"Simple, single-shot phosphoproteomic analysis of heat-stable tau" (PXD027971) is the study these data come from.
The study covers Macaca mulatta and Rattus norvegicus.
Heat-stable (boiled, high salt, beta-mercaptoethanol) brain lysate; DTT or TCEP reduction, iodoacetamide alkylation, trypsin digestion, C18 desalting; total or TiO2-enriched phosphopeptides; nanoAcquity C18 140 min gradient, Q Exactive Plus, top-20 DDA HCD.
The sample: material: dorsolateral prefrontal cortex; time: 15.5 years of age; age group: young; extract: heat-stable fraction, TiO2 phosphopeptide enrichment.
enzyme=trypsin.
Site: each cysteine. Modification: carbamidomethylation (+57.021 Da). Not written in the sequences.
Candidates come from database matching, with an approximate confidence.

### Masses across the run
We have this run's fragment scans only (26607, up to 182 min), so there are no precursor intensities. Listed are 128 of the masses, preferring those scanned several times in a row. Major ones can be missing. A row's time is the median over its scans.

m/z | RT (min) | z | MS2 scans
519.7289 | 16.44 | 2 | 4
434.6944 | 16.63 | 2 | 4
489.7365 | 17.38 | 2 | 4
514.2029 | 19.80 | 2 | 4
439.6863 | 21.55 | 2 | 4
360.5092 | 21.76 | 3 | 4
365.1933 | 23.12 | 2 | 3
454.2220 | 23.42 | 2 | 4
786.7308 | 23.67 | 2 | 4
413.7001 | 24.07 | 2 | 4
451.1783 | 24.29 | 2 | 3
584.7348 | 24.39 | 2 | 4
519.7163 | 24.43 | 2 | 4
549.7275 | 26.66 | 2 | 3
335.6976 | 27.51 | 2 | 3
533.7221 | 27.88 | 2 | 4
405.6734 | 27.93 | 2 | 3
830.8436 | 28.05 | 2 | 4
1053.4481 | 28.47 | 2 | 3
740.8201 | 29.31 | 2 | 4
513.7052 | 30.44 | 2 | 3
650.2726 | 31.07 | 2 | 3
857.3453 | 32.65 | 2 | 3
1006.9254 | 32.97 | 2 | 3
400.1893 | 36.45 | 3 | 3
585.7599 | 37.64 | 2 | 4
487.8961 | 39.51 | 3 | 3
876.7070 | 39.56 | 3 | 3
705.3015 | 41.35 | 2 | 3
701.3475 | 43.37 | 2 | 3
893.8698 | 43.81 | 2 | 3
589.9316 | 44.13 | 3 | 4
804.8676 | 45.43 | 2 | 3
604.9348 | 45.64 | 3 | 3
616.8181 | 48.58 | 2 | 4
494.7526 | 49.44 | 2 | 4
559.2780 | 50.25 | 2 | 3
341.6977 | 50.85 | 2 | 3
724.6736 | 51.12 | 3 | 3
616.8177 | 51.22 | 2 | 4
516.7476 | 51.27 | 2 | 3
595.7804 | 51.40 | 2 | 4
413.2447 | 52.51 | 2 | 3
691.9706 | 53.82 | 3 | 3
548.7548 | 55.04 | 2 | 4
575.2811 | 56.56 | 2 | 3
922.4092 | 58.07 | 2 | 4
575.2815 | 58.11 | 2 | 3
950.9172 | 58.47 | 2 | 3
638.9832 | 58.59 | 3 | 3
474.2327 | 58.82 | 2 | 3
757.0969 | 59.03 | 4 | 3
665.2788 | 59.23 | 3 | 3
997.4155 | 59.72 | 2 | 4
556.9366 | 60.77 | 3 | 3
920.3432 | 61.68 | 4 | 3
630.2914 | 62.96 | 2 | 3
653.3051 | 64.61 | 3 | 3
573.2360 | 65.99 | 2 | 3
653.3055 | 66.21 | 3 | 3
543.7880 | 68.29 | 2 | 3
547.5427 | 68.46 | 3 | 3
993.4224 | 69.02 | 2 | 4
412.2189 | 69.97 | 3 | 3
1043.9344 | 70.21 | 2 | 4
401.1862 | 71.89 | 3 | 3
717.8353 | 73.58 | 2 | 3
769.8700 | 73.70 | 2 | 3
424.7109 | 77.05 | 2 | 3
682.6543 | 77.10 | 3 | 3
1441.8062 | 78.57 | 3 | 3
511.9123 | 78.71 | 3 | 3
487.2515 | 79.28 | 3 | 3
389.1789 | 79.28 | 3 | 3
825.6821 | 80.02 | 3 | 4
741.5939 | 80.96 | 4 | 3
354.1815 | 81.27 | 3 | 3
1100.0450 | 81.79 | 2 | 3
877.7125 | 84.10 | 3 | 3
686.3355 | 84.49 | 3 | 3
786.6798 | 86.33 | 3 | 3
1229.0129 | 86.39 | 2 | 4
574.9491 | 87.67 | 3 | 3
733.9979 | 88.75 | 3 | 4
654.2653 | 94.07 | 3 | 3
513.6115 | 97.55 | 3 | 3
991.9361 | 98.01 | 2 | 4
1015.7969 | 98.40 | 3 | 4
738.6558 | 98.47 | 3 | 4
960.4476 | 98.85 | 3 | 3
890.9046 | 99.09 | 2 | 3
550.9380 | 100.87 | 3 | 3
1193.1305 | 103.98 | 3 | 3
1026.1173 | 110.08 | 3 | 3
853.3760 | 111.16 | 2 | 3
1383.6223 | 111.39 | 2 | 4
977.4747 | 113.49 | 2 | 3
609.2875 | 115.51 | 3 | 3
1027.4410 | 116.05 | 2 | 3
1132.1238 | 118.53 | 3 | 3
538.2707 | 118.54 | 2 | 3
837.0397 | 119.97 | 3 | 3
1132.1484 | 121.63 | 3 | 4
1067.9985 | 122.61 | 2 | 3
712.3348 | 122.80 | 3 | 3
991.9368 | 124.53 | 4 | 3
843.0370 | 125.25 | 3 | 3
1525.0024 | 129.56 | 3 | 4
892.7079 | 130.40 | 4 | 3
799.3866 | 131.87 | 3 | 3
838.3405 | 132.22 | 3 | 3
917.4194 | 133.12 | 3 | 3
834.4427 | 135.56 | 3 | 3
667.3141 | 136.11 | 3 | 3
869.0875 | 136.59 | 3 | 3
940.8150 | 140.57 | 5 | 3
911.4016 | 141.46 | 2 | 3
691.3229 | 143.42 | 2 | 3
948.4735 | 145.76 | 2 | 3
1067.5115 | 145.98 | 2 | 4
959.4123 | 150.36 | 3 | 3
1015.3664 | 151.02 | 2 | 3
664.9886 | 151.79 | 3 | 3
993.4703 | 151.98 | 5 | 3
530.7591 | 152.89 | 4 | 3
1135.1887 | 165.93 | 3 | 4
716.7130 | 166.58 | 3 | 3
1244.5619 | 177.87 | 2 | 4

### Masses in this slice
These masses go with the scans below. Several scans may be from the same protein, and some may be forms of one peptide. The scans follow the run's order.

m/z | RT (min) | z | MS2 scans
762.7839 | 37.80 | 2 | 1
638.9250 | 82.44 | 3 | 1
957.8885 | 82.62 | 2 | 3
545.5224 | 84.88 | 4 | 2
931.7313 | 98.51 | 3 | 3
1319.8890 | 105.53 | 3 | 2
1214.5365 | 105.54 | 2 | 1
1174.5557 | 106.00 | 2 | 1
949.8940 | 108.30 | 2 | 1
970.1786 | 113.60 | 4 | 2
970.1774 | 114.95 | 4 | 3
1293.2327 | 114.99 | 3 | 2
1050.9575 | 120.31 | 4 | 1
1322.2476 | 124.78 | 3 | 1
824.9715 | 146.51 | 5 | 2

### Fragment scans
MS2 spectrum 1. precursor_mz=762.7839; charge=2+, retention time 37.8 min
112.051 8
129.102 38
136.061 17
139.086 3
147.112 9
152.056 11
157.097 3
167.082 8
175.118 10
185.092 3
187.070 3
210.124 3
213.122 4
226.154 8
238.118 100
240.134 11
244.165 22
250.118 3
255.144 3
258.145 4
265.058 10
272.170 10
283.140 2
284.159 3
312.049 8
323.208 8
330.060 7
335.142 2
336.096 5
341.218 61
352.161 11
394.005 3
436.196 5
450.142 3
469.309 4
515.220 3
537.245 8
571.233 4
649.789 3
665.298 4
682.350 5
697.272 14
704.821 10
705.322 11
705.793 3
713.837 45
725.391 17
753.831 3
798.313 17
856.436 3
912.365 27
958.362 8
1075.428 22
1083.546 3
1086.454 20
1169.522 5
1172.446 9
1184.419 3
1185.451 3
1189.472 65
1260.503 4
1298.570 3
Fragment assignments: 175.118 (y1), 436.196 (y3), 537.245 (y4), 697.272 (y5), 798.313 (y6), 912.365 (y7), 1075.428 (y8), 1189.472 (y9), 1260.503 (y10), 265.058 (b2), 336.096 (b3), 450.142 (b4), 1172.446 (y9-NH3), 167.082 (b2-H3PO4), 238.118 (b3-H3PO4), 352.161 (b4-H3PO4), 515.220 (b5-H3PO4), 283.140 (PAN internal)
Call: S[Phospho]PANYNTCTTCR
Conf.: near certain
Also possible: nothing close

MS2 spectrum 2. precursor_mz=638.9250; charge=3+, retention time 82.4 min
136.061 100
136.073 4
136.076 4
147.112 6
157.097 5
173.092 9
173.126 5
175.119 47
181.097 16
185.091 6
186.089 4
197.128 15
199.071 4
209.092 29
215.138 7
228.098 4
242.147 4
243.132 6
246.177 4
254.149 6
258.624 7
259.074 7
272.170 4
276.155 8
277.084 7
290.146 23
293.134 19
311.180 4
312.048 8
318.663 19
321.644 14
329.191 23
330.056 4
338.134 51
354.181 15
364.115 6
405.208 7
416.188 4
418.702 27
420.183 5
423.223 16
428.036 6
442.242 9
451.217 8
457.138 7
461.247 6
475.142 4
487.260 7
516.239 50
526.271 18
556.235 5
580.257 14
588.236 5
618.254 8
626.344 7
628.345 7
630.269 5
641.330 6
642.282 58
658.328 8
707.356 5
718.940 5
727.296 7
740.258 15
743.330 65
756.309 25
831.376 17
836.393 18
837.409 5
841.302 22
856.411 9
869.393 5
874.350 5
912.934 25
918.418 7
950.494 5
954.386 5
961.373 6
Fragment assignments: 175.119 (y1), 290.146 (y2), 516.239 (y4), 258.624 (y4^2+), 740.258 (y6), 841.302 (y7), 954.386 (y8), 874.350 (b7), 961.373 (b8), 293.134 (y5-H3PO4^2+), 642.282 (y6-H3PO4), 321.644 (y6-H3PO4^2+), 743.330 (y7-H3PO4), 856.411 (y8-H3PO4), 209.092 (b2-H2O), 338.134 (b3-H2O), 451.217 (b4-H2O), 580.257 (b5-H2O), 727.296 (b6-H2O), 197.128 (LT-H2O internal), 215.138 (LT internal), 243.132 (EL internal), 259.074 (EM[Oxidation]-H2O internal), 277.084 (EM[Oxidation] internal), 364.115 (M[Oxidation]ES internal)
Call: EPELEM[Oxidation]ESLTGS[Phospho]PEDR
Conf.: near certain
Also possible: nothing close

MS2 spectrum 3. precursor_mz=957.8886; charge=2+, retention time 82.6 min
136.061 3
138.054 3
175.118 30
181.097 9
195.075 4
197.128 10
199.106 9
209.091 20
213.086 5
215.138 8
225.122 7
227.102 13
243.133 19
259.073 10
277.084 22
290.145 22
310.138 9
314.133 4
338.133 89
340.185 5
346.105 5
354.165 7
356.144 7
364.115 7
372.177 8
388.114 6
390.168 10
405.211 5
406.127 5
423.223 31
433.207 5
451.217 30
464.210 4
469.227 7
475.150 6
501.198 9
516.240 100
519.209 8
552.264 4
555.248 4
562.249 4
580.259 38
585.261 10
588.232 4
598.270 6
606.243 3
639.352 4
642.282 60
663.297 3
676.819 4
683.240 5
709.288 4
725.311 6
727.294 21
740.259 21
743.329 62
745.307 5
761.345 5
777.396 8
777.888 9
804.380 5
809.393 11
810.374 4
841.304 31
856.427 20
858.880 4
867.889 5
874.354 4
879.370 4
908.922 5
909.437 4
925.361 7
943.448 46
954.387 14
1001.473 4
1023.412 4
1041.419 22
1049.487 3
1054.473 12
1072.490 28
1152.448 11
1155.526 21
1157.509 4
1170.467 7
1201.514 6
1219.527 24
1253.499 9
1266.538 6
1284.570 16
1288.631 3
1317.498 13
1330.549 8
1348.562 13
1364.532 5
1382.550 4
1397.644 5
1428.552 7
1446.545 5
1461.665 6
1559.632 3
Same neutral mass as scan 2, at another charge and at about the same time. The peaks in common include scan 2's b7, y1, y2, y4, y6, y7 and y8.
Fragment assignments: 175.118 (y1), 290.145 (y2), 516.240 (y4), 683.240 (y5), 740.259 (y6), 841.304 (y7), 954.387 (y8), 1041.419 (y9), 1170.467 (y10), 1317.498 (y11), 1446.545 (y12), 1559.632 (y13), 227.102 (b2), 356.144 (b3), 469.227 (b4), 598.270 (b5), 745.307 (b6), 874.354 (b7), 585.261 (y5-H3PO4), 642.282 (y6-H3PO4), 743.329 (y7-H3PO4), 943.448 (y9-H3PO4), 1023.412 (y9-H2O), 1072.490 (y10-H3PO4), 1152.448 (y10-H2O), 1219.527 (y11-H3PO4), 1253.499 (y11-CH4SO), 1348.562 (y12-H3PO4), 1382.550 (y12-CH4SO), 1461.665 (y13-H3PO4), 209.091 (b2-H2O), 338.133 (b3-H2O), 451.217 (b4-H2O), 580.259 (b5-H2O), 727.294 (b6-H2O), 1157.509 (b10-H2O), 199.106 (a2), 197.128 (LT-H2O internal), 215.138 (LT internal), 225.122 (EL-H2O internal), 243.133 (EL internal), 259.073 (EM[Oxidation]-H2O internal), 277.084 (EM[Oxidation] internal), 340.185 (PEL internal), 346.105 (M[Oxidation]ES-H2O internal), 354.165 (ELE-H2O internal), 364.115 (M[Oxidation]ES internal), 372.177 (ELE internal), 388.114 (EM[Oxidation]E-H2O internal), 390.168 (LEM[Oxidation] internal), 406.127 (EM[Oxidation]E internal), 519.209 (ELEM[Oxidation] internal)
Call: EPELEM[Oxidation]ESLTGS[Phospho]PEDR
Conf.: near certain
Also possible: nothing close

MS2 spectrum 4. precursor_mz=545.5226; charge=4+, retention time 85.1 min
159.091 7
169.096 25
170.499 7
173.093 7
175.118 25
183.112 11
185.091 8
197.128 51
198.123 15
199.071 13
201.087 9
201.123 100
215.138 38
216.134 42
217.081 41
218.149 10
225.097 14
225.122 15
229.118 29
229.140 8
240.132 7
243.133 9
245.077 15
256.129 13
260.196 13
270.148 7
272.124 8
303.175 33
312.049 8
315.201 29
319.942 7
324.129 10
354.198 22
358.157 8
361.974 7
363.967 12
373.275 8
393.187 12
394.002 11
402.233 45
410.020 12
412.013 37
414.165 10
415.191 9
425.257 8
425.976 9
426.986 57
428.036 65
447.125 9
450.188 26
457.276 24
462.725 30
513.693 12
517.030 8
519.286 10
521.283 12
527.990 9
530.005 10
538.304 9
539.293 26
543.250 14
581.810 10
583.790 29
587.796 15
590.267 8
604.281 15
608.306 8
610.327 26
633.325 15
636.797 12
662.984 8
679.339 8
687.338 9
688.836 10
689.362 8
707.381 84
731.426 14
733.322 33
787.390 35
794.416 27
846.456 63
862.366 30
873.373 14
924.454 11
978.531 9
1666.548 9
Fragment assignments: 218.149 (y2), 315.201 (y3), 402.233 (y4), 539.293 (y5), 270.148 (y5^2+), 610.327 (y6), 707.381 (y7), 354.198 (y7^2+), 794.416 (y8), 303.175 (y9^3+), 978.531 (y10), 538.304 (y11^2+), 216.134 (b2), 687.338 (b6), 636.797 (b11^2+), 201.123 (y2-NH3), 521.283 (y5-H2O), 689.362 (y7-H2O), 198.123 (b2-H2O), 587.796 (b11-H3PO4^2+), 256.129 (SPA internal), 393.187 (SPAH internal)
Call: SKSQQQLHS[Phospho]PALSPAHSPAK
Conf.: likely
Also possible: SKS[Phospho]QQQLHSPALSPAHSPAK - long shot; S[Phospho]KSQQQLHSPALSPAHSPAK - long shot
The fragments leave the site open.

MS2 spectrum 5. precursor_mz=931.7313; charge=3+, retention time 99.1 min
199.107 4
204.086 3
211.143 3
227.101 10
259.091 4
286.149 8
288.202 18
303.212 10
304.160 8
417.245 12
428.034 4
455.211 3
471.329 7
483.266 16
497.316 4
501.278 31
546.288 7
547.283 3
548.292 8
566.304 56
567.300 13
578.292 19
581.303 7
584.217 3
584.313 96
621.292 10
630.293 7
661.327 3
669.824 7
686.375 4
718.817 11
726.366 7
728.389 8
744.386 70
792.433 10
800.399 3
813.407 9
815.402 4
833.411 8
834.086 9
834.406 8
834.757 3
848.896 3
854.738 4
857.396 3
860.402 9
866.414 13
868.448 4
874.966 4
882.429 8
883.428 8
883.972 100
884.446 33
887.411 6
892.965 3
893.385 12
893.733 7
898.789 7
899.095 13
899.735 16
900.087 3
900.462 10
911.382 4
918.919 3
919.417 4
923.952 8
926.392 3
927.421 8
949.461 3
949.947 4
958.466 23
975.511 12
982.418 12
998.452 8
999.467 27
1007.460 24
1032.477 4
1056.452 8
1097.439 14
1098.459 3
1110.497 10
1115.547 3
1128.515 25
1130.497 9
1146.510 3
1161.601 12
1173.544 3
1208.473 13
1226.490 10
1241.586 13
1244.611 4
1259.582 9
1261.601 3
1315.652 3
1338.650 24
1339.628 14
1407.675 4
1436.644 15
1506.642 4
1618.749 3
Fragment assignments: 288.202 (y2), 417.245 (y3), 546.288 (y4), 744.386 (y6), 911.382 (y7), 982.418 (y8), 1097.439 (y9), 1226.490 (y10), 1436.644 (y12), 718.817 (y12^2+), 1056.452 (y18^2+), 286.149 (b2), 501.278 (b4), 726.366 (y6-H2O), 813.407 (y7-H3PO4), 893.385 (y7-H2O), 884.446 (y8-H3PO4), 999.467 (y9-H3PO4), 1128.515 (y10-H3PO4), 1208.473 (y10-H2O), 1241.586 (y11-H3PO4), 621.292 (y11-H3PO4^2+), 1338.650 (y12-H3PO4), 669.824 (y12-H3PO4^2+), 1618.749 (y14-H3PO4), 1007.460 (y18-H3PO4^2+), 483.266 (b4-H2O), 584.313 (b5-H3PO4), 1173.544 (b10-NH3), 1259.582 (b11-H3PO4), 630.293 (b11-H3PO4^2+), 857.396 (b15-H3PO4^2+), 199.107 (PT internal), 211.143 (PI internal), 259.091 (EE internal), 455.211 (PIED internal)
Call: ERSKT[Phospho]PPSNLS[Phospho]PIEDAS[Phospho]PTEELR
Conf.: very likely
Also possible: nothing close

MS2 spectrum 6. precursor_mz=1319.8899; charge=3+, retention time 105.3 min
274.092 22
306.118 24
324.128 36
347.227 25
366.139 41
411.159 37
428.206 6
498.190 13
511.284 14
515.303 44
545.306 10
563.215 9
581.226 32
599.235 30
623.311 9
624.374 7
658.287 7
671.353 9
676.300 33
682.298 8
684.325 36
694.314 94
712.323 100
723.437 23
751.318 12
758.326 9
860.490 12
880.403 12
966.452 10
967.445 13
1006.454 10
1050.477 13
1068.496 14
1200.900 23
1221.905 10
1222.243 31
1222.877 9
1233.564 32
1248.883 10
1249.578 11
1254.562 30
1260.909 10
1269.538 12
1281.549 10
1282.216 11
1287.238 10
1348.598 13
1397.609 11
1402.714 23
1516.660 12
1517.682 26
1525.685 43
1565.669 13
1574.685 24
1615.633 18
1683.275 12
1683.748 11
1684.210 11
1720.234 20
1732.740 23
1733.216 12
Fragment assignments: 515.303 (y4), 682.298 (y5), 324.128 (b3), 411.159 (b4), 498.190 (b5), 599.235 (b6), 712.323 (b7), 880.403 (b9), 967.445 (b10), 1068.496 (b11), 671.353 (y6-H3PO4), 751.318 (y6-H2O), 966.452 (y18-H3PO4^2+), 1574.685 (y30-H3PO4^2+), 306.118 (b3-H2O), 581.226 (b6-H2O), 694.314 (b7-H2O), 1050.477 (b11-H2O), 1397.609 (b14-H3PO4), 684.325 (a7), 1287.238 (precursor-H3PO4^3+)
Call: GEHSSTLPASTPS[Phospho]YTSGTSPTSLSSLEEDSDSS[Phospho]PSRR
Conf.: toss-up
Also possible: GEHSSTLPASTPSY[Phospho]TSGTSPTSLSSLEEDSDSS[Phospho]PSRR - long shot
The fragments leave the site open.

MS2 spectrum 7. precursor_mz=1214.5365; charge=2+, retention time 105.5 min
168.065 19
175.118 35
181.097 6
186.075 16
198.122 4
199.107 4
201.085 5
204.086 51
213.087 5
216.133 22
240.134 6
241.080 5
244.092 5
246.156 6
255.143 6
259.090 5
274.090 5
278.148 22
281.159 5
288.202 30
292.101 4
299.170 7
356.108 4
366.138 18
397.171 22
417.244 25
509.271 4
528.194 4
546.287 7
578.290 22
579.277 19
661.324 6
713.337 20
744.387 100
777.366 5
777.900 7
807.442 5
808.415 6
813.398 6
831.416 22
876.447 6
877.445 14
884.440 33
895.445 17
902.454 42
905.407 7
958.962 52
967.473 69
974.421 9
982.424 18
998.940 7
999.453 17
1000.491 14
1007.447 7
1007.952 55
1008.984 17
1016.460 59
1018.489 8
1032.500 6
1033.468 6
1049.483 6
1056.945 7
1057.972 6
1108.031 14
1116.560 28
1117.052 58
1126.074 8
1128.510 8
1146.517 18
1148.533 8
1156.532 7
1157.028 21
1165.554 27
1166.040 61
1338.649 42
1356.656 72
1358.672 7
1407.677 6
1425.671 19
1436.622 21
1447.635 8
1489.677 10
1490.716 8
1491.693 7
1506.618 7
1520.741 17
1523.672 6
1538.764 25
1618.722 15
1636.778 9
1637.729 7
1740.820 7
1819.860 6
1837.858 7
Relative to scan 5, the neutral mass is about 365.11 Da lighter. Recurring here: that scan's y2, y3, y4 and y6.
Fragment assignments: 175.118 (y1), 288.202 (y2), 417.244 (y3), 546.287 (y4), 744.387 (y6), 831.416 (y7), 902.454 (y8), 1146.517 (y10), 1356.656 (y12), 1016.460 (y18^2+), 216.133 (b2), 905.407 (b8), 813.398 (y7-H2O), 884.440 (y8-H2O), 1128.510 (y10-H2O), 1338.649 (y12-H2O), 1425.671 (y13-H3PO4), 1506.618 (y13-NH3), 713.337 (y13-H3PO4^2+), 1538.764 (y14-H3PO4), 1618.722 (y14-H2O), 967.473 (y18-H3PO4^2+), 1007.447 (y18-H2O^2+), 1007.952 (y18-NH3^2+), 1057.972 (y19-H3PO4^2+), 198.122 (b2-H2O), 199.107 (b2-NH3), 299.170 (b3-H3PO4), 974.421 (b9-H3PO4), 1165.554 (precursor-H3PO4^2+), 241.080 (EE-H2O internal), 259.090 (EE internal), 509.271 (PPSNL internal)
Call: SKT[Phospho]PPSNLS[Phospho]PIEDASPTEELR
Conf.: very likely
Also possible: SKT[Phospho]PPSNLSPIEDAS[Phospho]PTEELR - long shot
The fragments leave the site open.

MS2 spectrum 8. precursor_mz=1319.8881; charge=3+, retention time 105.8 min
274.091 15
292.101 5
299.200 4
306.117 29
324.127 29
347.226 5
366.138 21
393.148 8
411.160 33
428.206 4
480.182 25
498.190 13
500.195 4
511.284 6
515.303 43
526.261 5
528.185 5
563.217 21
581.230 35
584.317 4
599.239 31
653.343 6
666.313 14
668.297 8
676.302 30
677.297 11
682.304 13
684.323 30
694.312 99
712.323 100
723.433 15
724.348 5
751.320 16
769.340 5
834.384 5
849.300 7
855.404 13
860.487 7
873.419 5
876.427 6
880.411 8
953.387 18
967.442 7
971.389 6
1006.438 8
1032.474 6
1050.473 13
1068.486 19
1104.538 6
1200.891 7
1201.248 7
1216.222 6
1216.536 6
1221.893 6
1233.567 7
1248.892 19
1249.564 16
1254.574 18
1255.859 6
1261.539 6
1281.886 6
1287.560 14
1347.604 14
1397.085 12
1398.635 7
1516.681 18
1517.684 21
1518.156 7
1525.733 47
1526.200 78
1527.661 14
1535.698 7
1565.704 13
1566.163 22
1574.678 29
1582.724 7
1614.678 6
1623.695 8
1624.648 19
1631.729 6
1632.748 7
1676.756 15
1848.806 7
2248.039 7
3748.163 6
Fragment assignments: 515.303 (y4), 682.304 (y5), 849.300 (y6), 324.127 (b3), 411.160 (b4), 498.190 (b5), 599.239 (b6), 712.323 (b7), 880.411 (b9), 967.442 (b10), 1068.486 (b11), 1516.681 (b15), 1848.806 (b19), 584.317 (y5-H3PO4), 751.320 (y6-H3PO4), 953.387 (y8-H3PO4), 1006.438 (y18-H3PO4^2+), 1574.678 (y30-H3PO4^2+), 1614.678 (y30-H2O^2+), 306.117 (b3-H2O), 393.148 (b4-H2O), 480.182 (b5-H2O), 581.230 (b6-H2O), 694.312 (b7-H2O), 1050.473 (b11-H2O), 684.323 (a7), 1517.684 (b15 M+1)
Call: GEHSSTLPASTPSYTSGTSPTSLSSLEEDSDS[Phospho]S[Phospho]PSRR
Conf.: toss-up
Also possible: GEHSSTLPASTPSYTSGTSPTSLSS[Phospho]LEEDSDSS[Phospho]PSRR - long shot; GEHSSTLPASTPSYTSGTSPTSLS[Phospho]SLEEDSDSS[Phospho]PSRR - long shot; GEHSSTLPASTPSYTSGTSPTS[Phospho]LSSLEEDSDSS[Phospho]PSRR - long shot
The fragments leave the site open.

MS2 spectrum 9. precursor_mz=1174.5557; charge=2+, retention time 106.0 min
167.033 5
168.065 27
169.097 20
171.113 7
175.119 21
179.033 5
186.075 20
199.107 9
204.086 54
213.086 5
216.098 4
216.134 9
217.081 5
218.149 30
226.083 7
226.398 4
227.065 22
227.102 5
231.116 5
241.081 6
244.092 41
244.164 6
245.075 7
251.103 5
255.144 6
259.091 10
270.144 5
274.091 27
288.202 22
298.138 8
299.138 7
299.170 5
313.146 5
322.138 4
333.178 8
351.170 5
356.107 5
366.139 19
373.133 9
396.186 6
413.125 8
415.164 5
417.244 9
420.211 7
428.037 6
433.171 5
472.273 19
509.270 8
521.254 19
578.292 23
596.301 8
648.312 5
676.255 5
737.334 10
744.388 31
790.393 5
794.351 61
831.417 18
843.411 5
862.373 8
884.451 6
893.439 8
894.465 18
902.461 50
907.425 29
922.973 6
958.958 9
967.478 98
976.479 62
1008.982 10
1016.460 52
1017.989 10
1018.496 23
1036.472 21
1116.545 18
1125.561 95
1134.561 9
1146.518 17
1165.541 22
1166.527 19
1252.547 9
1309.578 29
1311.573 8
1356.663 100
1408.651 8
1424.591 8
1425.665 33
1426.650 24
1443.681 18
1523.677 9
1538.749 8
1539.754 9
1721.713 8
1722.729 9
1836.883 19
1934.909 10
Relative to scan 7, this peptide measures about 79.96 Da lighter. Shared peaks include scan 7's y2, y3, y6, y7, y8, y10, y12 and y18^2+.
Fragment assignments: 175.119 (y1), 288.202 (y2), 417.244 (y3), 744.388 (y6), 831.417 (y7), 902.461 (y8), 1146.518 (y10), 1356.663 (y12), 1443.681 (y13), 1016.460 (y18^2+), 216.134 (b2), 884.451 (y8-H2O), 1425.665 (y13-H2O), 1426.650 (y13-NH3), 1538.749 (y14-H2O), 1539.754 (y14-NH3), 1836.883 (y17-H3PO4), 967.478 (y18-H3PO4^2+), 1017.989 (y19-H3PO4^2+), 199.107 (b2-NH3), 299.170 (b3-H2O), 894.465 (b9-H3PO4), 794.351 (b15-NH3^2+), 1125.561 (precursor-H3PO4^2+), 1165.541 (precursor-H2O^2+), 217.081 (ED-CO internal), 227.065 (ED-H2O internal), 241.081 (EE-H2O internal), 245.075 (ED internal), 259.091 (EE internal), 1018.496 (y19-H3PO4^2+ M+1)
Call: SKTPPS[Phospho]NLSPIEDASPTEELR
Conf.: toss-up
Also possible: SKTPPSNLS[Phospho]PIEDASPTEELR - long shot; SKT[Phospho]PPSNLSPIEDASPTEELR - long shot
The fragments leave the site open.

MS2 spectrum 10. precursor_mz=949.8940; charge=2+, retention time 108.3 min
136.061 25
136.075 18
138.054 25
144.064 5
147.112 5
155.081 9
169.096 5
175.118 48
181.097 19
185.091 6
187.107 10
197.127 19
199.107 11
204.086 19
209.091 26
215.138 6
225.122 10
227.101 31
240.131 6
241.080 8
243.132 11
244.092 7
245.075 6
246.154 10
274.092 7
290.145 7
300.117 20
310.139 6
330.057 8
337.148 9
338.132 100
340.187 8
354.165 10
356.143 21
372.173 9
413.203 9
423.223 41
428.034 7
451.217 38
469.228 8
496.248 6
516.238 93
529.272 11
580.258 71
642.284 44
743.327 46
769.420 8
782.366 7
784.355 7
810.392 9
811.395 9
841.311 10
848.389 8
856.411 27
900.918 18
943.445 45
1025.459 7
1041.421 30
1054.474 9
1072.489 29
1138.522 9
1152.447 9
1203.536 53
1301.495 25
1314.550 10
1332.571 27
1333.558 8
Relative to scan 2, this peptide measures about 15.98 Da lighter. The peaks in common include that scan's y1, y2, y4 and y7.
Fragment assignments: 175.118 (y1), 290.145 (y2), 516.238 (y4), 841.311 (y7), 1041.421 (y9), 1301.495 (y11), 227.101 (b2), 356.143 (b3), 469.228 (b4), 642.284 (y6-H3PO4), 743.327 (y7-H3PO4), 856.411 (y8-H3PO4), 943.445 (y9-H3PO4), 1072.489 (y10-H3PO4), 1152.447 (y10-H2O), 1203.536 (y11-H3PO4), 1332.571 (y12-H3PO4), 209.091 (b2-H2O), 338.132 (b3-H2O), 451.217 (b4-H2O), 580.258 (b5-H2O), 199.107 (a2), 197.127 (LT-H2O internal), 215.138 (LT internal), 225.122 (EL-H2O internal), 243.132 (EL internal), 245.075 (ED internal), 340.187 (PEL internal), 354.165 (ELE-H2O internal), 372.173 (ELE internal)
Call: EPELEMESLTGS[Phospho]PEDR
Conf.: very likely
Also possible: EPELEMESLT[Phospho]GSPEDR - long shot
The fragments leave the site open.

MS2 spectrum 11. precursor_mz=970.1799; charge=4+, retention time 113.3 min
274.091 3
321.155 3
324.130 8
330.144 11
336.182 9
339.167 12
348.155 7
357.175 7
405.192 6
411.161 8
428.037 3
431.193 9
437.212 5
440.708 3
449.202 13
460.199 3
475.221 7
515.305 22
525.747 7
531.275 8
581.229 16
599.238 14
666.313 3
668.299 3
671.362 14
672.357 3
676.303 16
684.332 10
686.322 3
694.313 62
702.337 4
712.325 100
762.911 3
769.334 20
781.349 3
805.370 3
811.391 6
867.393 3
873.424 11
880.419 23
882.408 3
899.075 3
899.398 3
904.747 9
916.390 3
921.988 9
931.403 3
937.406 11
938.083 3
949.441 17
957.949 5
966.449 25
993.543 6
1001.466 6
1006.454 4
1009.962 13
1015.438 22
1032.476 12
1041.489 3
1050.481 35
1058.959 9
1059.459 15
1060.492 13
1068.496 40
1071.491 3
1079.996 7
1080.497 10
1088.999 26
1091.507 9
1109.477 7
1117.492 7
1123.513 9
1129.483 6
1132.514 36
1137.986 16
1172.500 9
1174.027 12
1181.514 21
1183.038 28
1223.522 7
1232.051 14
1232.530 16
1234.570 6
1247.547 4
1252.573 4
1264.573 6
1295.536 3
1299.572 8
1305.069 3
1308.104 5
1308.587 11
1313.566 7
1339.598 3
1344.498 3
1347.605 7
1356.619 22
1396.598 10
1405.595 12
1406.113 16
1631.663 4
Fragment assignments: 515.305 (y4), 769.334 (y6), 1344.498 (y11), 1631.663 (y14), 916.390 (y16^2+), 1015.438 (y18^2+), 1058.959 (y19^2+), 1109.477 (y20^2+), 1137.986 (y21^2+), 1181.514 (y22^2+), 1313.566 (y24^2+), 1405.595 (y26^2+), 937.406 (y26^3+), 324.130 (b3), 411.161 (b4), 599.238 (b6), 712.325 (b7), 405.192 (b8^2+), 880.419 (b9), 440.708 (b9^2+), 1068.496 (b11), 1252.573 (b13), 671.362 (y6-H3PO4), 336.182 (y6-H3PO4^2+), 873.424 (y8-H3PO4), 437.212 (y8-H3PO4^2+), 1117.492 (y10-H3PO4), 867.393 (y16-H3PO4^2+), 966.449 (y18-H3PO4^2+), 1009.962 (y19-H3PO4^2+), 1060.492 (y20-H3PO4^2+), 1088.999 (y21-H3PO4^2+), 1129.483 (y21-NH3^2+), 1132.514 (y22-H3PO4^2+), 1172.500 (y22-H2O^2+), 1183.038 (y23-H3PO4^2+), 1223.522 (y23-NH3^2+), 1264.573 (y24-H3PO4^2+), 1308.104 (y25-H3PO4^2+), 1356.619 (y26-H3PO4^2+), 1396.598 (y26-H2O^2+), 581.229 (b6-H2O), 694.313 (b7-H2O), 949.441 (b10-H2O), 475.221 (b10-H2O^2+), 1050.481 (b11-H2O), 525.747 (b11-H2O^2+), 1234.570 (b13-H2O), 684.332 (a7), 330.144 (PSY-H2O internal), 348.155 (PSY internal), 357.175 (PAST internal), 449.202 (TPSY internal), 1059.459 (y19^2+ M+1)
Call: GEHSSTLPASTPSYTSGTSPTSLSSLEEDSDSS[Phospho]PSRR
Conf.: very likely
Also possible: GEHSSTLPASTPSYTSGTSPTSLSSLEEDSDS[Phospho]SPSRR - long shot
The fragments leave the site open.

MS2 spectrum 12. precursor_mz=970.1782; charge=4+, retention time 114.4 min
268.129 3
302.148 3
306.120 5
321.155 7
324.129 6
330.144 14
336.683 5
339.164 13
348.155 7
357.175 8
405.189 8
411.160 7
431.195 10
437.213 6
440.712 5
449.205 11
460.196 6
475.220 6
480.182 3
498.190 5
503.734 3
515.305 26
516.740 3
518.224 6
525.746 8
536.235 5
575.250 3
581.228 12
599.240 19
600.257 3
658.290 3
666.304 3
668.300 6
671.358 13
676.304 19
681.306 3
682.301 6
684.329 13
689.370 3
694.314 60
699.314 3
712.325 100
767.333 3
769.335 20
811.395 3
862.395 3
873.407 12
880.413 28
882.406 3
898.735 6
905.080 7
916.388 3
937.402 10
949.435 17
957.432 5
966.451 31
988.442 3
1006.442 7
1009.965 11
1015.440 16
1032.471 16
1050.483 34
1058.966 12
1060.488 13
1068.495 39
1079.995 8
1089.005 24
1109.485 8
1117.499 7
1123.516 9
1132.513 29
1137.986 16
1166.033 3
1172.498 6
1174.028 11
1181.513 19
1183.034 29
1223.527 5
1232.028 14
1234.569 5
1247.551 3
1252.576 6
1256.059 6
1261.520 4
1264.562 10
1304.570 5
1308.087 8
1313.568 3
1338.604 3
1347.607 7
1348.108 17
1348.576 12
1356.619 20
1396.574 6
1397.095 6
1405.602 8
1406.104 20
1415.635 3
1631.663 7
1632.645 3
Same precursor as scan 11. The peaks in common include scan 11's y18^2+, y19^2+, y20^2+, y21^2+, y22^2+, y24^2+, y26^2+ and y26^3+.
Fragment assignments: 515.305 (y4), 682.301 (y5), 769.335 (y6), 1631.663 (y14), 916.388 (y16^2+), 1015.440 (y18^2+), 1058.966 (y19^2+), 1109.485 (y20^2+), 1137.986 (y21^2+), 1181.513 (y22^2+), 1232.028 (y23^2+), 1313.568 (y24^2+), 1405.602 (y26^2+), 937.402 (y26^3+), 324.129 (b3), 411.160 (b4), 498.190 (b5), 599.240 (b6), 712.325 (b7), 405.189 (b8^2+), 880.413 (b9), 440.712 (b9^2+), 1068.495 (b11), 1252.576 (b13), 1415.635 (b14), 671.358 (y6-H3PO4), 873.407 (y8-H3PO4), 437.213 (y8-H3PO4^2+), 988.442 (y9-H3PO4), 1117.499 (y10-H3PO4), 767.333 (y14-H3PO4^2+), 966.451 (y18-H3PO4^2+), 1006.442 (y18-H2O^2+), 1009.965 (y19-H3PO4^2+), 1060.488 (y20-H3PO4^2+), 1089.005 (y21-H3PO4^2+), 1132.513 (y22-H3PO4^2+), 1172.498 (y22-H2O^2+), 1183.034 (y23-H3PO4^2+), 1223.527 (y23-NH3^2+), 1264.562 (y24-H3PO4^2+), 1304.570 (y24-H2O^2+), 1308.087 (y25-H3PO4^2+), 1348.576 (y25-NH3^2+), 1356.619 (y26-H3PO4^2+), 1396.574 (y26-H2O^2+), 1397.095 (y26-NH3^2+), 306.120 (b3-H2O), 480.182 (b5-H2O), 581.228 (b6-H2O), 694.314 (b7-H2O), 862.395 (b9-H2O), 949.435 (b10-H2O), 475.220 (b10-H2O^2+), 1050.483 (b11-H2O), 525.746 (b11-H2O^2+), 1234.569 (b13-H2O), 699.314 (b14-H2O^2+), 684.329 (a7), 330.144 (PSY-H2O internal), 348.155 (PSY internal), 357.175 (PAST internal), 449.205 (TPSY internal), 536.235 (PSYTS internal), 1406.104 (y26^2+ M+1)
Call: GEHSSTLPASTPSYTSGTSPTSLSSLEEDSDSS[Phospho]PSRR
Conf.: very likely
Also possible: nothing close

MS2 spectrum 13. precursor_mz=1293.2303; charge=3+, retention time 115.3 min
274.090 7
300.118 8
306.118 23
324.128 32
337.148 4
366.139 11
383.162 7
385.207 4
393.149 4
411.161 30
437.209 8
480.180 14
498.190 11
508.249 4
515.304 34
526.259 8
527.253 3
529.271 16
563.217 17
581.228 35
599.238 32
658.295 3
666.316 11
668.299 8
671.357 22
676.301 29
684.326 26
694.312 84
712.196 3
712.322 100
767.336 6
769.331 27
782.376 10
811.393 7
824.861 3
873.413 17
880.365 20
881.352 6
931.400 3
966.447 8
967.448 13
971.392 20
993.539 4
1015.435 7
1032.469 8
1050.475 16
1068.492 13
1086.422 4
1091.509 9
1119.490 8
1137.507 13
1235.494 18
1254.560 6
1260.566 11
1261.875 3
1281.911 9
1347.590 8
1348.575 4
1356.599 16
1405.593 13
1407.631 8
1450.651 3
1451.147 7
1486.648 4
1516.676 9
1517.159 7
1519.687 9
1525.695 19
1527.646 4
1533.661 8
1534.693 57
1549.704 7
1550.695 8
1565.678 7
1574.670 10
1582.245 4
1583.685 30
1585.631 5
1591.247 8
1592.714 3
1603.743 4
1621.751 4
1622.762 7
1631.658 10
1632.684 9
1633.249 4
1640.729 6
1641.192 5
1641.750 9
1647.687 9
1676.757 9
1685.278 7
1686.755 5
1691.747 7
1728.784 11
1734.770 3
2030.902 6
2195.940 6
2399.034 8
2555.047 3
The same neutral mass as scan 12, in a different charge state. Shared peaks include that scan's b6, b7, b11, y4, y6, y14, y18^2+ and y26^2+.
Fragment assignments: 515.304 (y4), 769.331 (y6), 971.392 (y8), 1086.422 (y9), 1631.658 (y14), 1015.435 (y18^2+), 1405.593 (y26^2+), 1583.685 (y30^2+), 324.128 (b3), 411.161 (b4), 498.190 (b5), 599.238 (b6), 712.322 (b7), 967.448 (b10), 1068.492 (b11), 1516.676 (b15), 671.357 (y6-H3PO4), 873.413 (y8-H3PO4), 437.209 (y8-H3PO4^2+), 1533.661 (y14-H3PO4), 767.336 (y14-H3PO4^2+), 966.447 (y18-H3PO4^2+), 1348.575 (y25-NH3^2+), 1356.599 (y26-H3PO4^2+), 1450.651 (y28-H3PO4^2+), 1534.693 (y30-H3PO4^2+), 1574.670 (y30-H2O^2+), 1591.247 (y31-H3PO4^2+), 1641.750 (y32-H3PO4^2+), 1685.278 (y33-H3PO4^2+), 1728.784 (y34-H3PO4^2+), 306.118 (b3-H2O), 393.149 (b4-H2O), 480.180 (b5-H2O), 581.228 (b6-H2O), 694.312 (b7-H2O), 1050.475 (b11-H2O), 684.326 (a7), 1260.566 (precursor-H3PO4^3+), 1451.147 (y28-H3PO4^2+ M+1)
Call: GEHSSTLPASTPSYTSGTSPTSLSSLEEDSDSS[Phospho]PSRR
Conf.: likely
Also possible: GEHSSTLPASTPSYTSGTSPTSLSSLEEDSDS[Phospho]SPSRR - long shot
The fragments leave the site open.

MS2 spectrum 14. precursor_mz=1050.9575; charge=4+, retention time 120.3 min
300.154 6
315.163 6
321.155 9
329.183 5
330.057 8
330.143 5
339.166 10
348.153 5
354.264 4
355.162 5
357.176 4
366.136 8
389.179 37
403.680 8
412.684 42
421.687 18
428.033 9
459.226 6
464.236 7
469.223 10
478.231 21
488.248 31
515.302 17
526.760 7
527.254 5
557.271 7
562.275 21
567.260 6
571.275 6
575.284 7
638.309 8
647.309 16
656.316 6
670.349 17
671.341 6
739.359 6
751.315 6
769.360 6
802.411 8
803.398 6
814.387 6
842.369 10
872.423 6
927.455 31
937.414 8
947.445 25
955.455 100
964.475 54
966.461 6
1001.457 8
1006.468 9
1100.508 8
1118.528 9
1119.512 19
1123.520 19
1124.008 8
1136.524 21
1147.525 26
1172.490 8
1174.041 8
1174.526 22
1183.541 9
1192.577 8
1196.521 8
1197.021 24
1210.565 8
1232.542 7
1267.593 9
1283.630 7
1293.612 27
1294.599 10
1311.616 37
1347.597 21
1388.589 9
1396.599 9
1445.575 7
Fragment assignments: 515.302 (y4), 1445.575 (y26^2+), 567.260 (b5), 842.369 (b8), 421.687 (b8^2+), 955.455 (b9), 478.231 (b9^2+), 526.760 (b10^2+), 562.275 (b11^2+), 1210.565 (b12), 1311.616 (b13), 656.316 (b13^2+), 751.315 (y6-H2O), 1172.490 (y22-H2O^2+), 1396.599 (y26-H3PO4^2+), 412.684 (b8-H2O^2+), 469.223 (b9-H2O^2+), 1192.577 (b12-H2O), 1293.612 (b13-H2O), 1294.599 (b13-NH3), 647.309 (b13-H2O^2+), 739.359 (b15-H3PO4^2+), 1136.524 (b23-H3PO4^2+), 927.455 (a9), 1283.630 (a13), 357.176 (PAST internal)
Call: SRGEHSSTLPASTPS[Phospho]YTSGTSPTSLSSLEEDSDSS[Phospho]PSRR
Conf.: long shot
Also possible: SRGEHSSTLPASTPS[Phospho]YTSGTS[Phospho]PTSLSSLEEDSDSSPSRR - long shot; SRGEHSSTLPASTPS[Phospho]YTSGTSPTSLS[Phospho]SLEEDSDSSPSRR - long shot; SRGEHSSTLPASTPS[Phospho]YTSGTSPTS[Phospho]LSSLEEDSDSSPSRR - long shot
The fragments leave the site open.

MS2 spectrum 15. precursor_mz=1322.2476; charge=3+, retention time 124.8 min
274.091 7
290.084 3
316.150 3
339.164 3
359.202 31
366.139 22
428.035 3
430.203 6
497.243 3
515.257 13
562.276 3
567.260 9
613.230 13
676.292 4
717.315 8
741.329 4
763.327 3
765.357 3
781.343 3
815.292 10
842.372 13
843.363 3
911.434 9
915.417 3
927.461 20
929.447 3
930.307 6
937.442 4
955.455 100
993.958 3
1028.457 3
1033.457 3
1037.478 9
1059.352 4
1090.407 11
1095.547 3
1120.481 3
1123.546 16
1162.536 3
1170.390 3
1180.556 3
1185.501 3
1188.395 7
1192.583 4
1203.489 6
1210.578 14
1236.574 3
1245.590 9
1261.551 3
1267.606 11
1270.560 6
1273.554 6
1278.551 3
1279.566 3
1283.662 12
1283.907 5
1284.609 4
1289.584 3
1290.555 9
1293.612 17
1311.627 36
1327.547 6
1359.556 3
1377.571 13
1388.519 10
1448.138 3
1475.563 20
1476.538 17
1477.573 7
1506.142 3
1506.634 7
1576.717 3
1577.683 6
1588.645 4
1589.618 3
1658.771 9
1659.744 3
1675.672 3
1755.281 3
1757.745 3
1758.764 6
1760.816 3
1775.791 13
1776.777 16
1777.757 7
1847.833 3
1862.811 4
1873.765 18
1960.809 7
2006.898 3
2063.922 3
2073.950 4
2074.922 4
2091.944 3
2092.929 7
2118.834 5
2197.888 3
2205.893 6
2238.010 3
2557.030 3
Fragment assignments: 359.202 (y3), 613.230 (y5), 815.292 (y7), 930.307 (y8), 1059.352 (y9), 1188.395 (y10), 1388.519 (y12), 1475.563 (y13), 1588.645 (y14), 1675.672 (y15), 1873.765 (y17), 1960.809 (y18), 2205.893 (y21), 2557.030 (y24), 1327.547 (y25^2+), 430.203 (b4), 567.260 (b5), 741.329 (b7), 842.372 (b8), 955.455 (b9), 1123.546 (b11), 562.276 (b11^2+), 1210.578 (b12), 1311.627 (b13), 1658.771 (b16), 2091.944 (b21), 1245.590 (b25^2+), 515.257 (y5-H3PO4), 717.315 (y7-H3PO4), 1170.390 (y10-H2O), 1290.555 (y12-H3PO4), 1377.571 (y13-H3PO4), 1577.683 (y15-H3PO4), 1775.791 (y17-H3PO4), 1862.811 (y18-H3PO4), 1278.551 (y25-H3PO4^2+), 937.442 (b9-H2O), 1192.583 (b12-H2O), 1293.612 (b13-H2O), 915.417 (b18-NH3^2+), 993.958 (b20-H2O^2+), 2073.950 (b21-H2O), 2074.922 (b21-NH3), 1037.478 (b21-H2O^2+), 1236.574 (b25-H2O^2+), 927.461 (a9), 1095.547 (a11), 1289.584 (precursor-H3PO4^3+)
Call: SRGEHSSTLPASTPSYTSGTSPTSLSSLEEDSDSS[Phospho]PSR
Conf.: very likely
Also possible: SRGEHSSTLPASTPSYTSGTSPTSLSSLEEDSDS[Phospho]SPSR - long shot
The fragments leave the site open.

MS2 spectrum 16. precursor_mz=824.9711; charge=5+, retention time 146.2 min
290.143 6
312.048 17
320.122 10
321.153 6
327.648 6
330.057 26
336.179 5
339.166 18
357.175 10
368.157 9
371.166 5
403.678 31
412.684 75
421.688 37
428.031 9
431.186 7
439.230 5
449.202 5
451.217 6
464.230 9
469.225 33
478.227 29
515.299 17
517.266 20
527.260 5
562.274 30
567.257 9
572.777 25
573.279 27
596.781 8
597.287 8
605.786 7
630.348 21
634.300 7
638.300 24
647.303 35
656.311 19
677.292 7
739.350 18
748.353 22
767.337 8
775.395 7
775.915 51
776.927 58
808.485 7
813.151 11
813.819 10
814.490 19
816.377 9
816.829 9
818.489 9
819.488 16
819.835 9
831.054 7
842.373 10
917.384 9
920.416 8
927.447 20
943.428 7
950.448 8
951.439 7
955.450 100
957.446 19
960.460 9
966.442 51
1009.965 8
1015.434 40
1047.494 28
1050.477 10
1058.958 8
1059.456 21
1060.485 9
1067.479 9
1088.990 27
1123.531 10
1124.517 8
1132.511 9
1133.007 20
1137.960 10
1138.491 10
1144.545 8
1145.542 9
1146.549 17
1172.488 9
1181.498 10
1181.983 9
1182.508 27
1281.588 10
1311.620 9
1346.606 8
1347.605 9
Relative to scan 15, this peptide measures about 156.10 Da heavier. Shared peaks include scan 15's b5, b8, b9, b11, b11^2+ and b13. Moved by the same mass: scan 15's y3 to 515.299 (y4 here).
Fragment assignments: 515.299 (y4), 1015.434 (y18^2+), 677.292 (y18^3+), 1058.958 (y19^2+), 1137.960 (y21^2+), 1181.498 (y22^2+), 567.257 (b5), 327.648 (b6^2+), 371.166 (b7^2+), 842.373 (b8), 421.688 (b8^2+), 955.450 (b9), 478.227 (b9^2+), 1123.531 (b11), 562.274 (b11^2+), 605.786 (b12^2+), 1311.620 (b13), 656.311 (b13^2+), 748.353 (b15^2+), 1145.542 (b23^2+), 336.179 (y6-H3PO4^2+), 767.337 (y14-H3PO4^2+), 966.442 (y18-H3PO4^2+), 1009.965 (y19-H3PO4^2+), 1060.485 (y20-H3PO4^2+), 1088.990 (y21-H3PO4^2+), 1132.511 (y22-H3PO4^2+), 1172.488 (y22-H2O^2+), 412.684 (b8-H2O^2+), 469.225 (b9-H2O^2+), 596.781 (b12-H2O^2+), 597.287 (b12-NH3^2+), 647.303 (b13-H2O^2+), 739.350 (b15-H2O^2+), 943.428 (b19-H2O^2+), 357.175 (PAST internal), 449.202 (TPSY internal), 573.279 (PTSLSS internal), 1059.456 (y19^2+ M+1), 1133.007 (y22-H3PO4^2+ M+1)
Call: SRGEHSSTLPASTPSYTSGTSPTSLSSLEEDSDSS[Phospho]PSRR
Conf.: toss-up
Also possible: SRGEHSSTLPASTPSYTSGTSPTSLSSLEEDSDS[Phospho]SPSRR - long shot; SRGEHSSTLPASTPSYTSGTSPTSLS[Phospho]SLEEDSDSSPSRR - long shot; SRGEHSSTLPASTPSYTSGTSPTSLSS[Phospho]LEEDSDSSPSRR - long shot
The fragments leave the site open.

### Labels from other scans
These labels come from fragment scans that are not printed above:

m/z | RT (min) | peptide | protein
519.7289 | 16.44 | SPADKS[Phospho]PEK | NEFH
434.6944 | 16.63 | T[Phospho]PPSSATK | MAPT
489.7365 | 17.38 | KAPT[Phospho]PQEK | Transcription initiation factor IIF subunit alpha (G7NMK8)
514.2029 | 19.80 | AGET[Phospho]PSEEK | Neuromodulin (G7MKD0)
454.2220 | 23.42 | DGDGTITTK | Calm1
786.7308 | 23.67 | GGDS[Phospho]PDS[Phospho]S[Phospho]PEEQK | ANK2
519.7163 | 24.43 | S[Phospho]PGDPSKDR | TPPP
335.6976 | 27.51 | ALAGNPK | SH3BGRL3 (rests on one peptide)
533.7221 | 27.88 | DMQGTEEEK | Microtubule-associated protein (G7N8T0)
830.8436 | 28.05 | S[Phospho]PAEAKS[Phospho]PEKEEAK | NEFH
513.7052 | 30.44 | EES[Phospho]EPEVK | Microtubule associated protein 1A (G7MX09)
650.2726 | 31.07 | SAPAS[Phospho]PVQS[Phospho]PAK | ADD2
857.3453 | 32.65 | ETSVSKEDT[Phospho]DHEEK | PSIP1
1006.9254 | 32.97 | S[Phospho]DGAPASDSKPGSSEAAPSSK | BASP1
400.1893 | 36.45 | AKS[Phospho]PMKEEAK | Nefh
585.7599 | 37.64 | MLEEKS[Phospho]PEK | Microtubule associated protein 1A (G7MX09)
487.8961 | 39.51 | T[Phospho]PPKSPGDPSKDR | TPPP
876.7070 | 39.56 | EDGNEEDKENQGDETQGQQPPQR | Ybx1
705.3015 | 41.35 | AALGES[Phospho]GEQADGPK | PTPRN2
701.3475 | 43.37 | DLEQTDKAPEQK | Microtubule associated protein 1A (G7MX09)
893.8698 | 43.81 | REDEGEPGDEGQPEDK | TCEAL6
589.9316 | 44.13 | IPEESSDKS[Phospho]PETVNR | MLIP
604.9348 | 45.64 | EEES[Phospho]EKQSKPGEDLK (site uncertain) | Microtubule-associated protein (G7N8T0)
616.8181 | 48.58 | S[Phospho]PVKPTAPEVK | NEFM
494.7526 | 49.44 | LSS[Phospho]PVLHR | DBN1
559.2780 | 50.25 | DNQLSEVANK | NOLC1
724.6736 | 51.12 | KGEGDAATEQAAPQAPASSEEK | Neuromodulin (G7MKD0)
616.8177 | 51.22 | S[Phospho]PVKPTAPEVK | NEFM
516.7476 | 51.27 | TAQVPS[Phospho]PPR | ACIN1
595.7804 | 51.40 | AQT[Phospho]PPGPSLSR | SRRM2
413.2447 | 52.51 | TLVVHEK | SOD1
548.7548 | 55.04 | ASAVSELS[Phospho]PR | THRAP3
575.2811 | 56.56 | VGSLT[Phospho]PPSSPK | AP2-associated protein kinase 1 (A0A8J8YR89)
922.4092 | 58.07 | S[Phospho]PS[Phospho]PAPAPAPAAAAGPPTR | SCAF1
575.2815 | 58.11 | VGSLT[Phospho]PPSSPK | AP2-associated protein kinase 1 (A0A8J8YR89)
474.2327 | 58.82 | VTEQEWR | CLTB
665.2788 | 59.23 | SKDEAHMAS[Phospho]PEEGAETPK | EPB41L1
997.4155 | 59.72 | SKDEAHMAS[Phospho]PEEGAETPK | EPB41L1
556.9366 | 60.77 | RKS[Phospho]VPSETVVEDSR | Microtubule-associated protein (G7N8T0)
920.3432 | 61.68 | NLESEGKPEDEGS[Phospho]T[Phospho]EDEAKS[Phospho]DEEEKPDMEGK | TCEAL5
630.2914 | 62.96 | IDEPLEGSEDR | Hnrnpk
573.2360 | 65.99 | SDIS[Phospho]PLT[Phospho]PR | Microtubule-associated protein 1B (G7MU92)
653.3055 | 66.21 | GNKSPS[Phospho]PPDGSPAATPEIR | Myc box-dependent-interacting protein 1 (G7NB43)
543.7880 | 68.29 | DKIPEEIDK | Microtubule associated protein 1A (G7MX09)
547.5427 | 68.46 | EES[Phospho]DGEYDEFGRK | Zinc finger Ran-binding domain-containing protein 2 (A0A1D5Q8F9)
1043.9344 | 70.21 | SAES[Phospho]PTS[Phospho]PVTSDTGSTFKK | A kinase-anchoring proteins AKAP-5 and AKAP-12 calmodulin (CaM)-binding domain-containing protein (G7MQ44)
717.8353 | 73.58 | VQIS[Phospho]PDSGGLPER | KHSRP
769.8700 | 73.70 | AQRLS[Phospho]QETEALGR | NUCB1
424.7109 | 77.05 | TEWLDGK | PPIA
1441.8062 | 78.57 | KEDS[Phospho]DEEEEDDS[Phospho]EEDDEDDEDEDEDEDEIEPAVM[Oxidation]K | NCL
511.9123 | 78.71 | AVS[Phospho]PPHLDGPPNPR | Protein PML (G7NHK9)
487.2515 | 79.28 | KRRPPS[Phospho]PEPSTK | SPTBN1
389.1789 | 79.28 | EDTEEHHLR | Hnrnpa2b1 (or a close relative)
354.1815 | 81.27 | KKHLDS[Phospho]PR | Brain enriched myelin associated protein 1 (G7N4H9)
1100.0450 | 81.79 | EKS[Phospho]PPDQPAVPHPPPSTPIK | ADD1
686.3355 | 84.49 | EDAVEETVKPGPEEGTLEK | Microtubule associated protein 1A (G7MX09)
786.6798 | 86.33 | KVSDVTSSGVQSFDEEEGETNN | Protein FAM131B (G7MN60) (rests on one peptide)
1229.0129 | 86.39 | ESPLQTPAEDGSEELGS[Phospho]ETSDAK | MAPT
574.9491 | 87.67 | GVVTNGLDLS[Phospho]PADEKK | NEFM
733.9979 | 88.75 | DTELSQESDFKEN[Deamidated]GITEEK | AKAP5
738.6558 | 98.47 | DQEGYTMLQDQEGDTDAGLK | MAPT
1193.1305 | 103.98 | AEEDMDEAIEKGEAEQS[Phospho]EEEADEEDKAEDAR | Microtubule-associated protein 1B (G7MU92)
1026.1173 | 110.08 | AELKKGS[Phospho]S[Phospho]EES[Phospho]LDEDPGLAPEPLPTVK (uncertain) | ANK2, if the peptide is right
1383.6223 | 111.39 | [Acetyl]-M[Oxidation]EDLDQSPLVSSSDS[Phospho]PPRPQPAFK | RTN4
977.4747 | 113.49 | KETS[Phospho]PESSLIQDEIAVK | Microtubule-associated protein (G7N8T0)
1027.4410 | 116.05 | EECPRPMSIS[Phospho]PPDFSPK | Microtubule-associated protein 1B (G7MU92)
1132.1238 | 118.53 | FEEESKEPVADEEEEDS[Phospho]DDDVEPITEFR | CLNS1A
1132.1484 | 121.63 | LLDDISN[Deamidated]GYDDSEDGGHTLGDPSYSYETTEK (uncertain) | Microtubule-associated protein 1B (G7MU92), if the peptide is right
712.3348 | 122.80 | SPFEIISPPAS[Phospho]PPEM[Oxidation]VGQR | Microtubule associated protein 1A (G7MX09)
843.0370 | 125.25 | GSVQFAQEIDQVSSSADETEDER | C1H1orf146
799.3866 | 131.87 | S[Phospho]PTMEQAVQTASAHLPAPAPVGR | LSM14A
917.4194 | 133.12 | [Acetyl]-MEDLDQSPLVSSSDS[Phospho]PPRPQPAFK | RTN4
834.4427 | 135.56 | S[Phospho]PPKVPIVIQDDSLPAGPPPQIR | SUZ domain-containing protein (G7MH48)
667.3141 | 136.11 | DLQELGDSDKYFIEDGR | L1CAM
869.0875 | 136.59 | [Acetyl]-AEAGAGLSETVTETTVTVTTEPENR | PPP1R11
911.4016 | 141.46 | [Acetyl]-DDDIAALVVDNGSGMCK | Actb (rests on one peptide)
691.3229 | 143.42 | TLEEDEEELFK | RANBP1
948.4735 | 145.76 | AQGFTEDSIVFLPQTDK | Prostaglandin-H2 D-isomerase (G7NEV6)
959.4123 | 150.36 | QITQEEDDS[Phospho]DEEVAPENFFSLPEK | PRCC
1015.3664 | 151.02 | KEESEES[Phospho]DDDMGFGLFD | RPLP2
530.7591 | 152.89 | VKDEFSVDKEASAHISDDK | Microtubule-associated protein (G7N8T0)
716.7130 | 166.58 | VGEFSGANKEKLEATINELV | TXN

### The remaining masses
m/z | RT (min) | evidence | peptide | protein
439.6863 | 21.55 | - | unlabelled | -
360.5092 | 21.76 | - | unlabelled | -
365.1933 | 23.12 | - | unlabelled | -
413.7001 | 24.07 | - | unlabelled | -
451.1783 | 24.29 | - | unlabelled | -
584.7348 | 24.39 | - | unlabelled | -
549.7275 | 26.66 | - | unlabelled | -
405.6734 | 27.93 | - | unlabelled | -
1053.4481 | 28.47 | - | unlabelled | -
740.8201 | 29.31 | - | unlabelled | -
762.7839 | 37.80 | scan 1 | S[Phospho]PANYNTCTTCR | BSN
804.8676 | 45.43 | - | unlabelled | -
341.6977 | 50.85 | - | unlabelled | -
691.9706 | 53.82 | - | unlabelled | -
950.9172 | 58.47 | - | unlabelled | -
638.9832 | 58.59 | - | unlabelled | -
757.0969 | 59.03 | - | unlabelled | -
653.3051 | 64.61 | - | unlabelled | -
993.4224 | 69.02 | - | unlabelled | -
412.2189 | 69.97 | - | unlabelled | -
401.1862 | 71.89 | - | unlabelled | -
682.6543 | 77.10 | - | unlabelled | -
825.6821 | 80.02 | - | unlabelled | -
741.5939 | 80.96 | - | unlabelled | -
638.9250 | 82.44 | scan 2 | EPELEM[Oxidation]ESLTGS[Phospho]PEDR | BSN
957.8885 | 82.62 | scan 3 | EPELEM[Oxidation]ESLTGS[Phospho]PEDR | BSN
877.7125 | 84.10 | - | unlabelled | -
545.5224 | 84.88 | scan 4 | SKSQQQLHS[Phospho]PALSPAHSPAK (site uncertain) | BSN
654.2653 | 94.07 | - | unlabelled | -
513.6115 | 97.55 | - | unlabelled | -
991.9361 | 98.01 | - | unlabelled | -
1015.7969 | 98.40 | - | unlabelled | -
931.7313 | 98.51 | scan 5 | ERSKT[Phospho]PPSNLS[Phospho]PIEDAS[Phospho]PTEELR | BSN
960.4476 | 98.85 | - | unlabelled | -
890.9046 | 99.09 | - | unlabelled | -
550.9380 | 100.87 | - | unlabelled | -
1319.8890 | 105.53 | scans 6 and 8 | GEHSSTLPASTPS[Phospho]YTSGTSPTSLSSLEEDSDSS[Phospho]PSRR (only a guess) | BSN, if the peptide is right
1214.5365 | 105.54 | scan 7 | SKT[Phospho]PPSNLS[Phospho]PIEDASPTEELR (site uncertain) | BSN
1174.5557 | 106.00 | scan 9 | SKTPPS[Phospho]NLSPIEDASPTEELR (site uncertain) | BSN
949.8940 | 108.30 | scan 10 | EPELEMESLTGS[Phospho]PEDR (site uncertain) | BSN
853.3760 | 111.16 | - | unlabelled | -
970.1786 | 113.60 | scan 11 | GEHSSTLPASTPSYTSGTSPTSLSSLEEDSDSS[Phospho]PSRR (site uncertain) | BSN
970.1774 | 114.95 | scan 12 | GEHSSTLPASTPSYTSGTSPTSLSSLEEDSDSS[Phospho]PSRR | BSN
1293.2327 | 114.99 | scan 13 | GEHSSTLPASTPSYTSGTSPTSLSSLEEDSDSS[Phospho]PSRR (site uncertain) | BSN
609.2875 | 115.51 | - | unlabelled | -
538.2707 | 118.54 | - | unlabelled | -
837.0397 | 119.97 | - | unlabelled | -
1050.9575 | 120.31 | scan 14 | SRGEHSSTLPASTPS[Phospho]YTSGTSPTSLSSLEEDSDSS[Phospho]PSRR (only a guess) | BSN, if the peptide is right
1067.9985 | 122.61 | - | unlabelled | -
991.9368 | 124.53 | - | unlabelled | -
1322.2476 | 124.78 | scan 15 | SRGEHSSTLPASTPSYTSGTSPTSLSSLEEDSDSS[Phospho]PSR (site uncertain) | BSN
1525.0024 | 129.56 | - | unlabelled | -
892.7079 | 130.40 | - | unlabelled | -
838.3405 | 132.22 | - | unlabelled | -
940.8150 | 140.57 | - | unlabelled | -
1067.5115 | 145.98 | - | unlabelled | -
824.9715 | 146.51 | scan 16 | SRGEHSSTLPASTPSYTSGTSPTSLSSLEEDSDSS[Phospho]PSRR (site uncertain) | BSN
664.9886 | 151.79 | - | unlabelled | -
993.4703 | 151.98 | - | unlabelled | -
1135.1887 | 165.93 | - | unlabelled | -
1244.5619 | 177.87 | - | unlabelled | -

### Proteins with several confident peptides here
- Scans 1, 2, 3, 4, 5, 7, 9, 10, 11, 12, 13, 15 and 16: 8 peptides of Bassoon presynaptic cytomatrix protein (BSN, F7G7A7). These scans cover residues 15-34, 257-268, 739-793 and 868-890 of its 3722 residues. Scans 6, 8 and 14 may belong here too.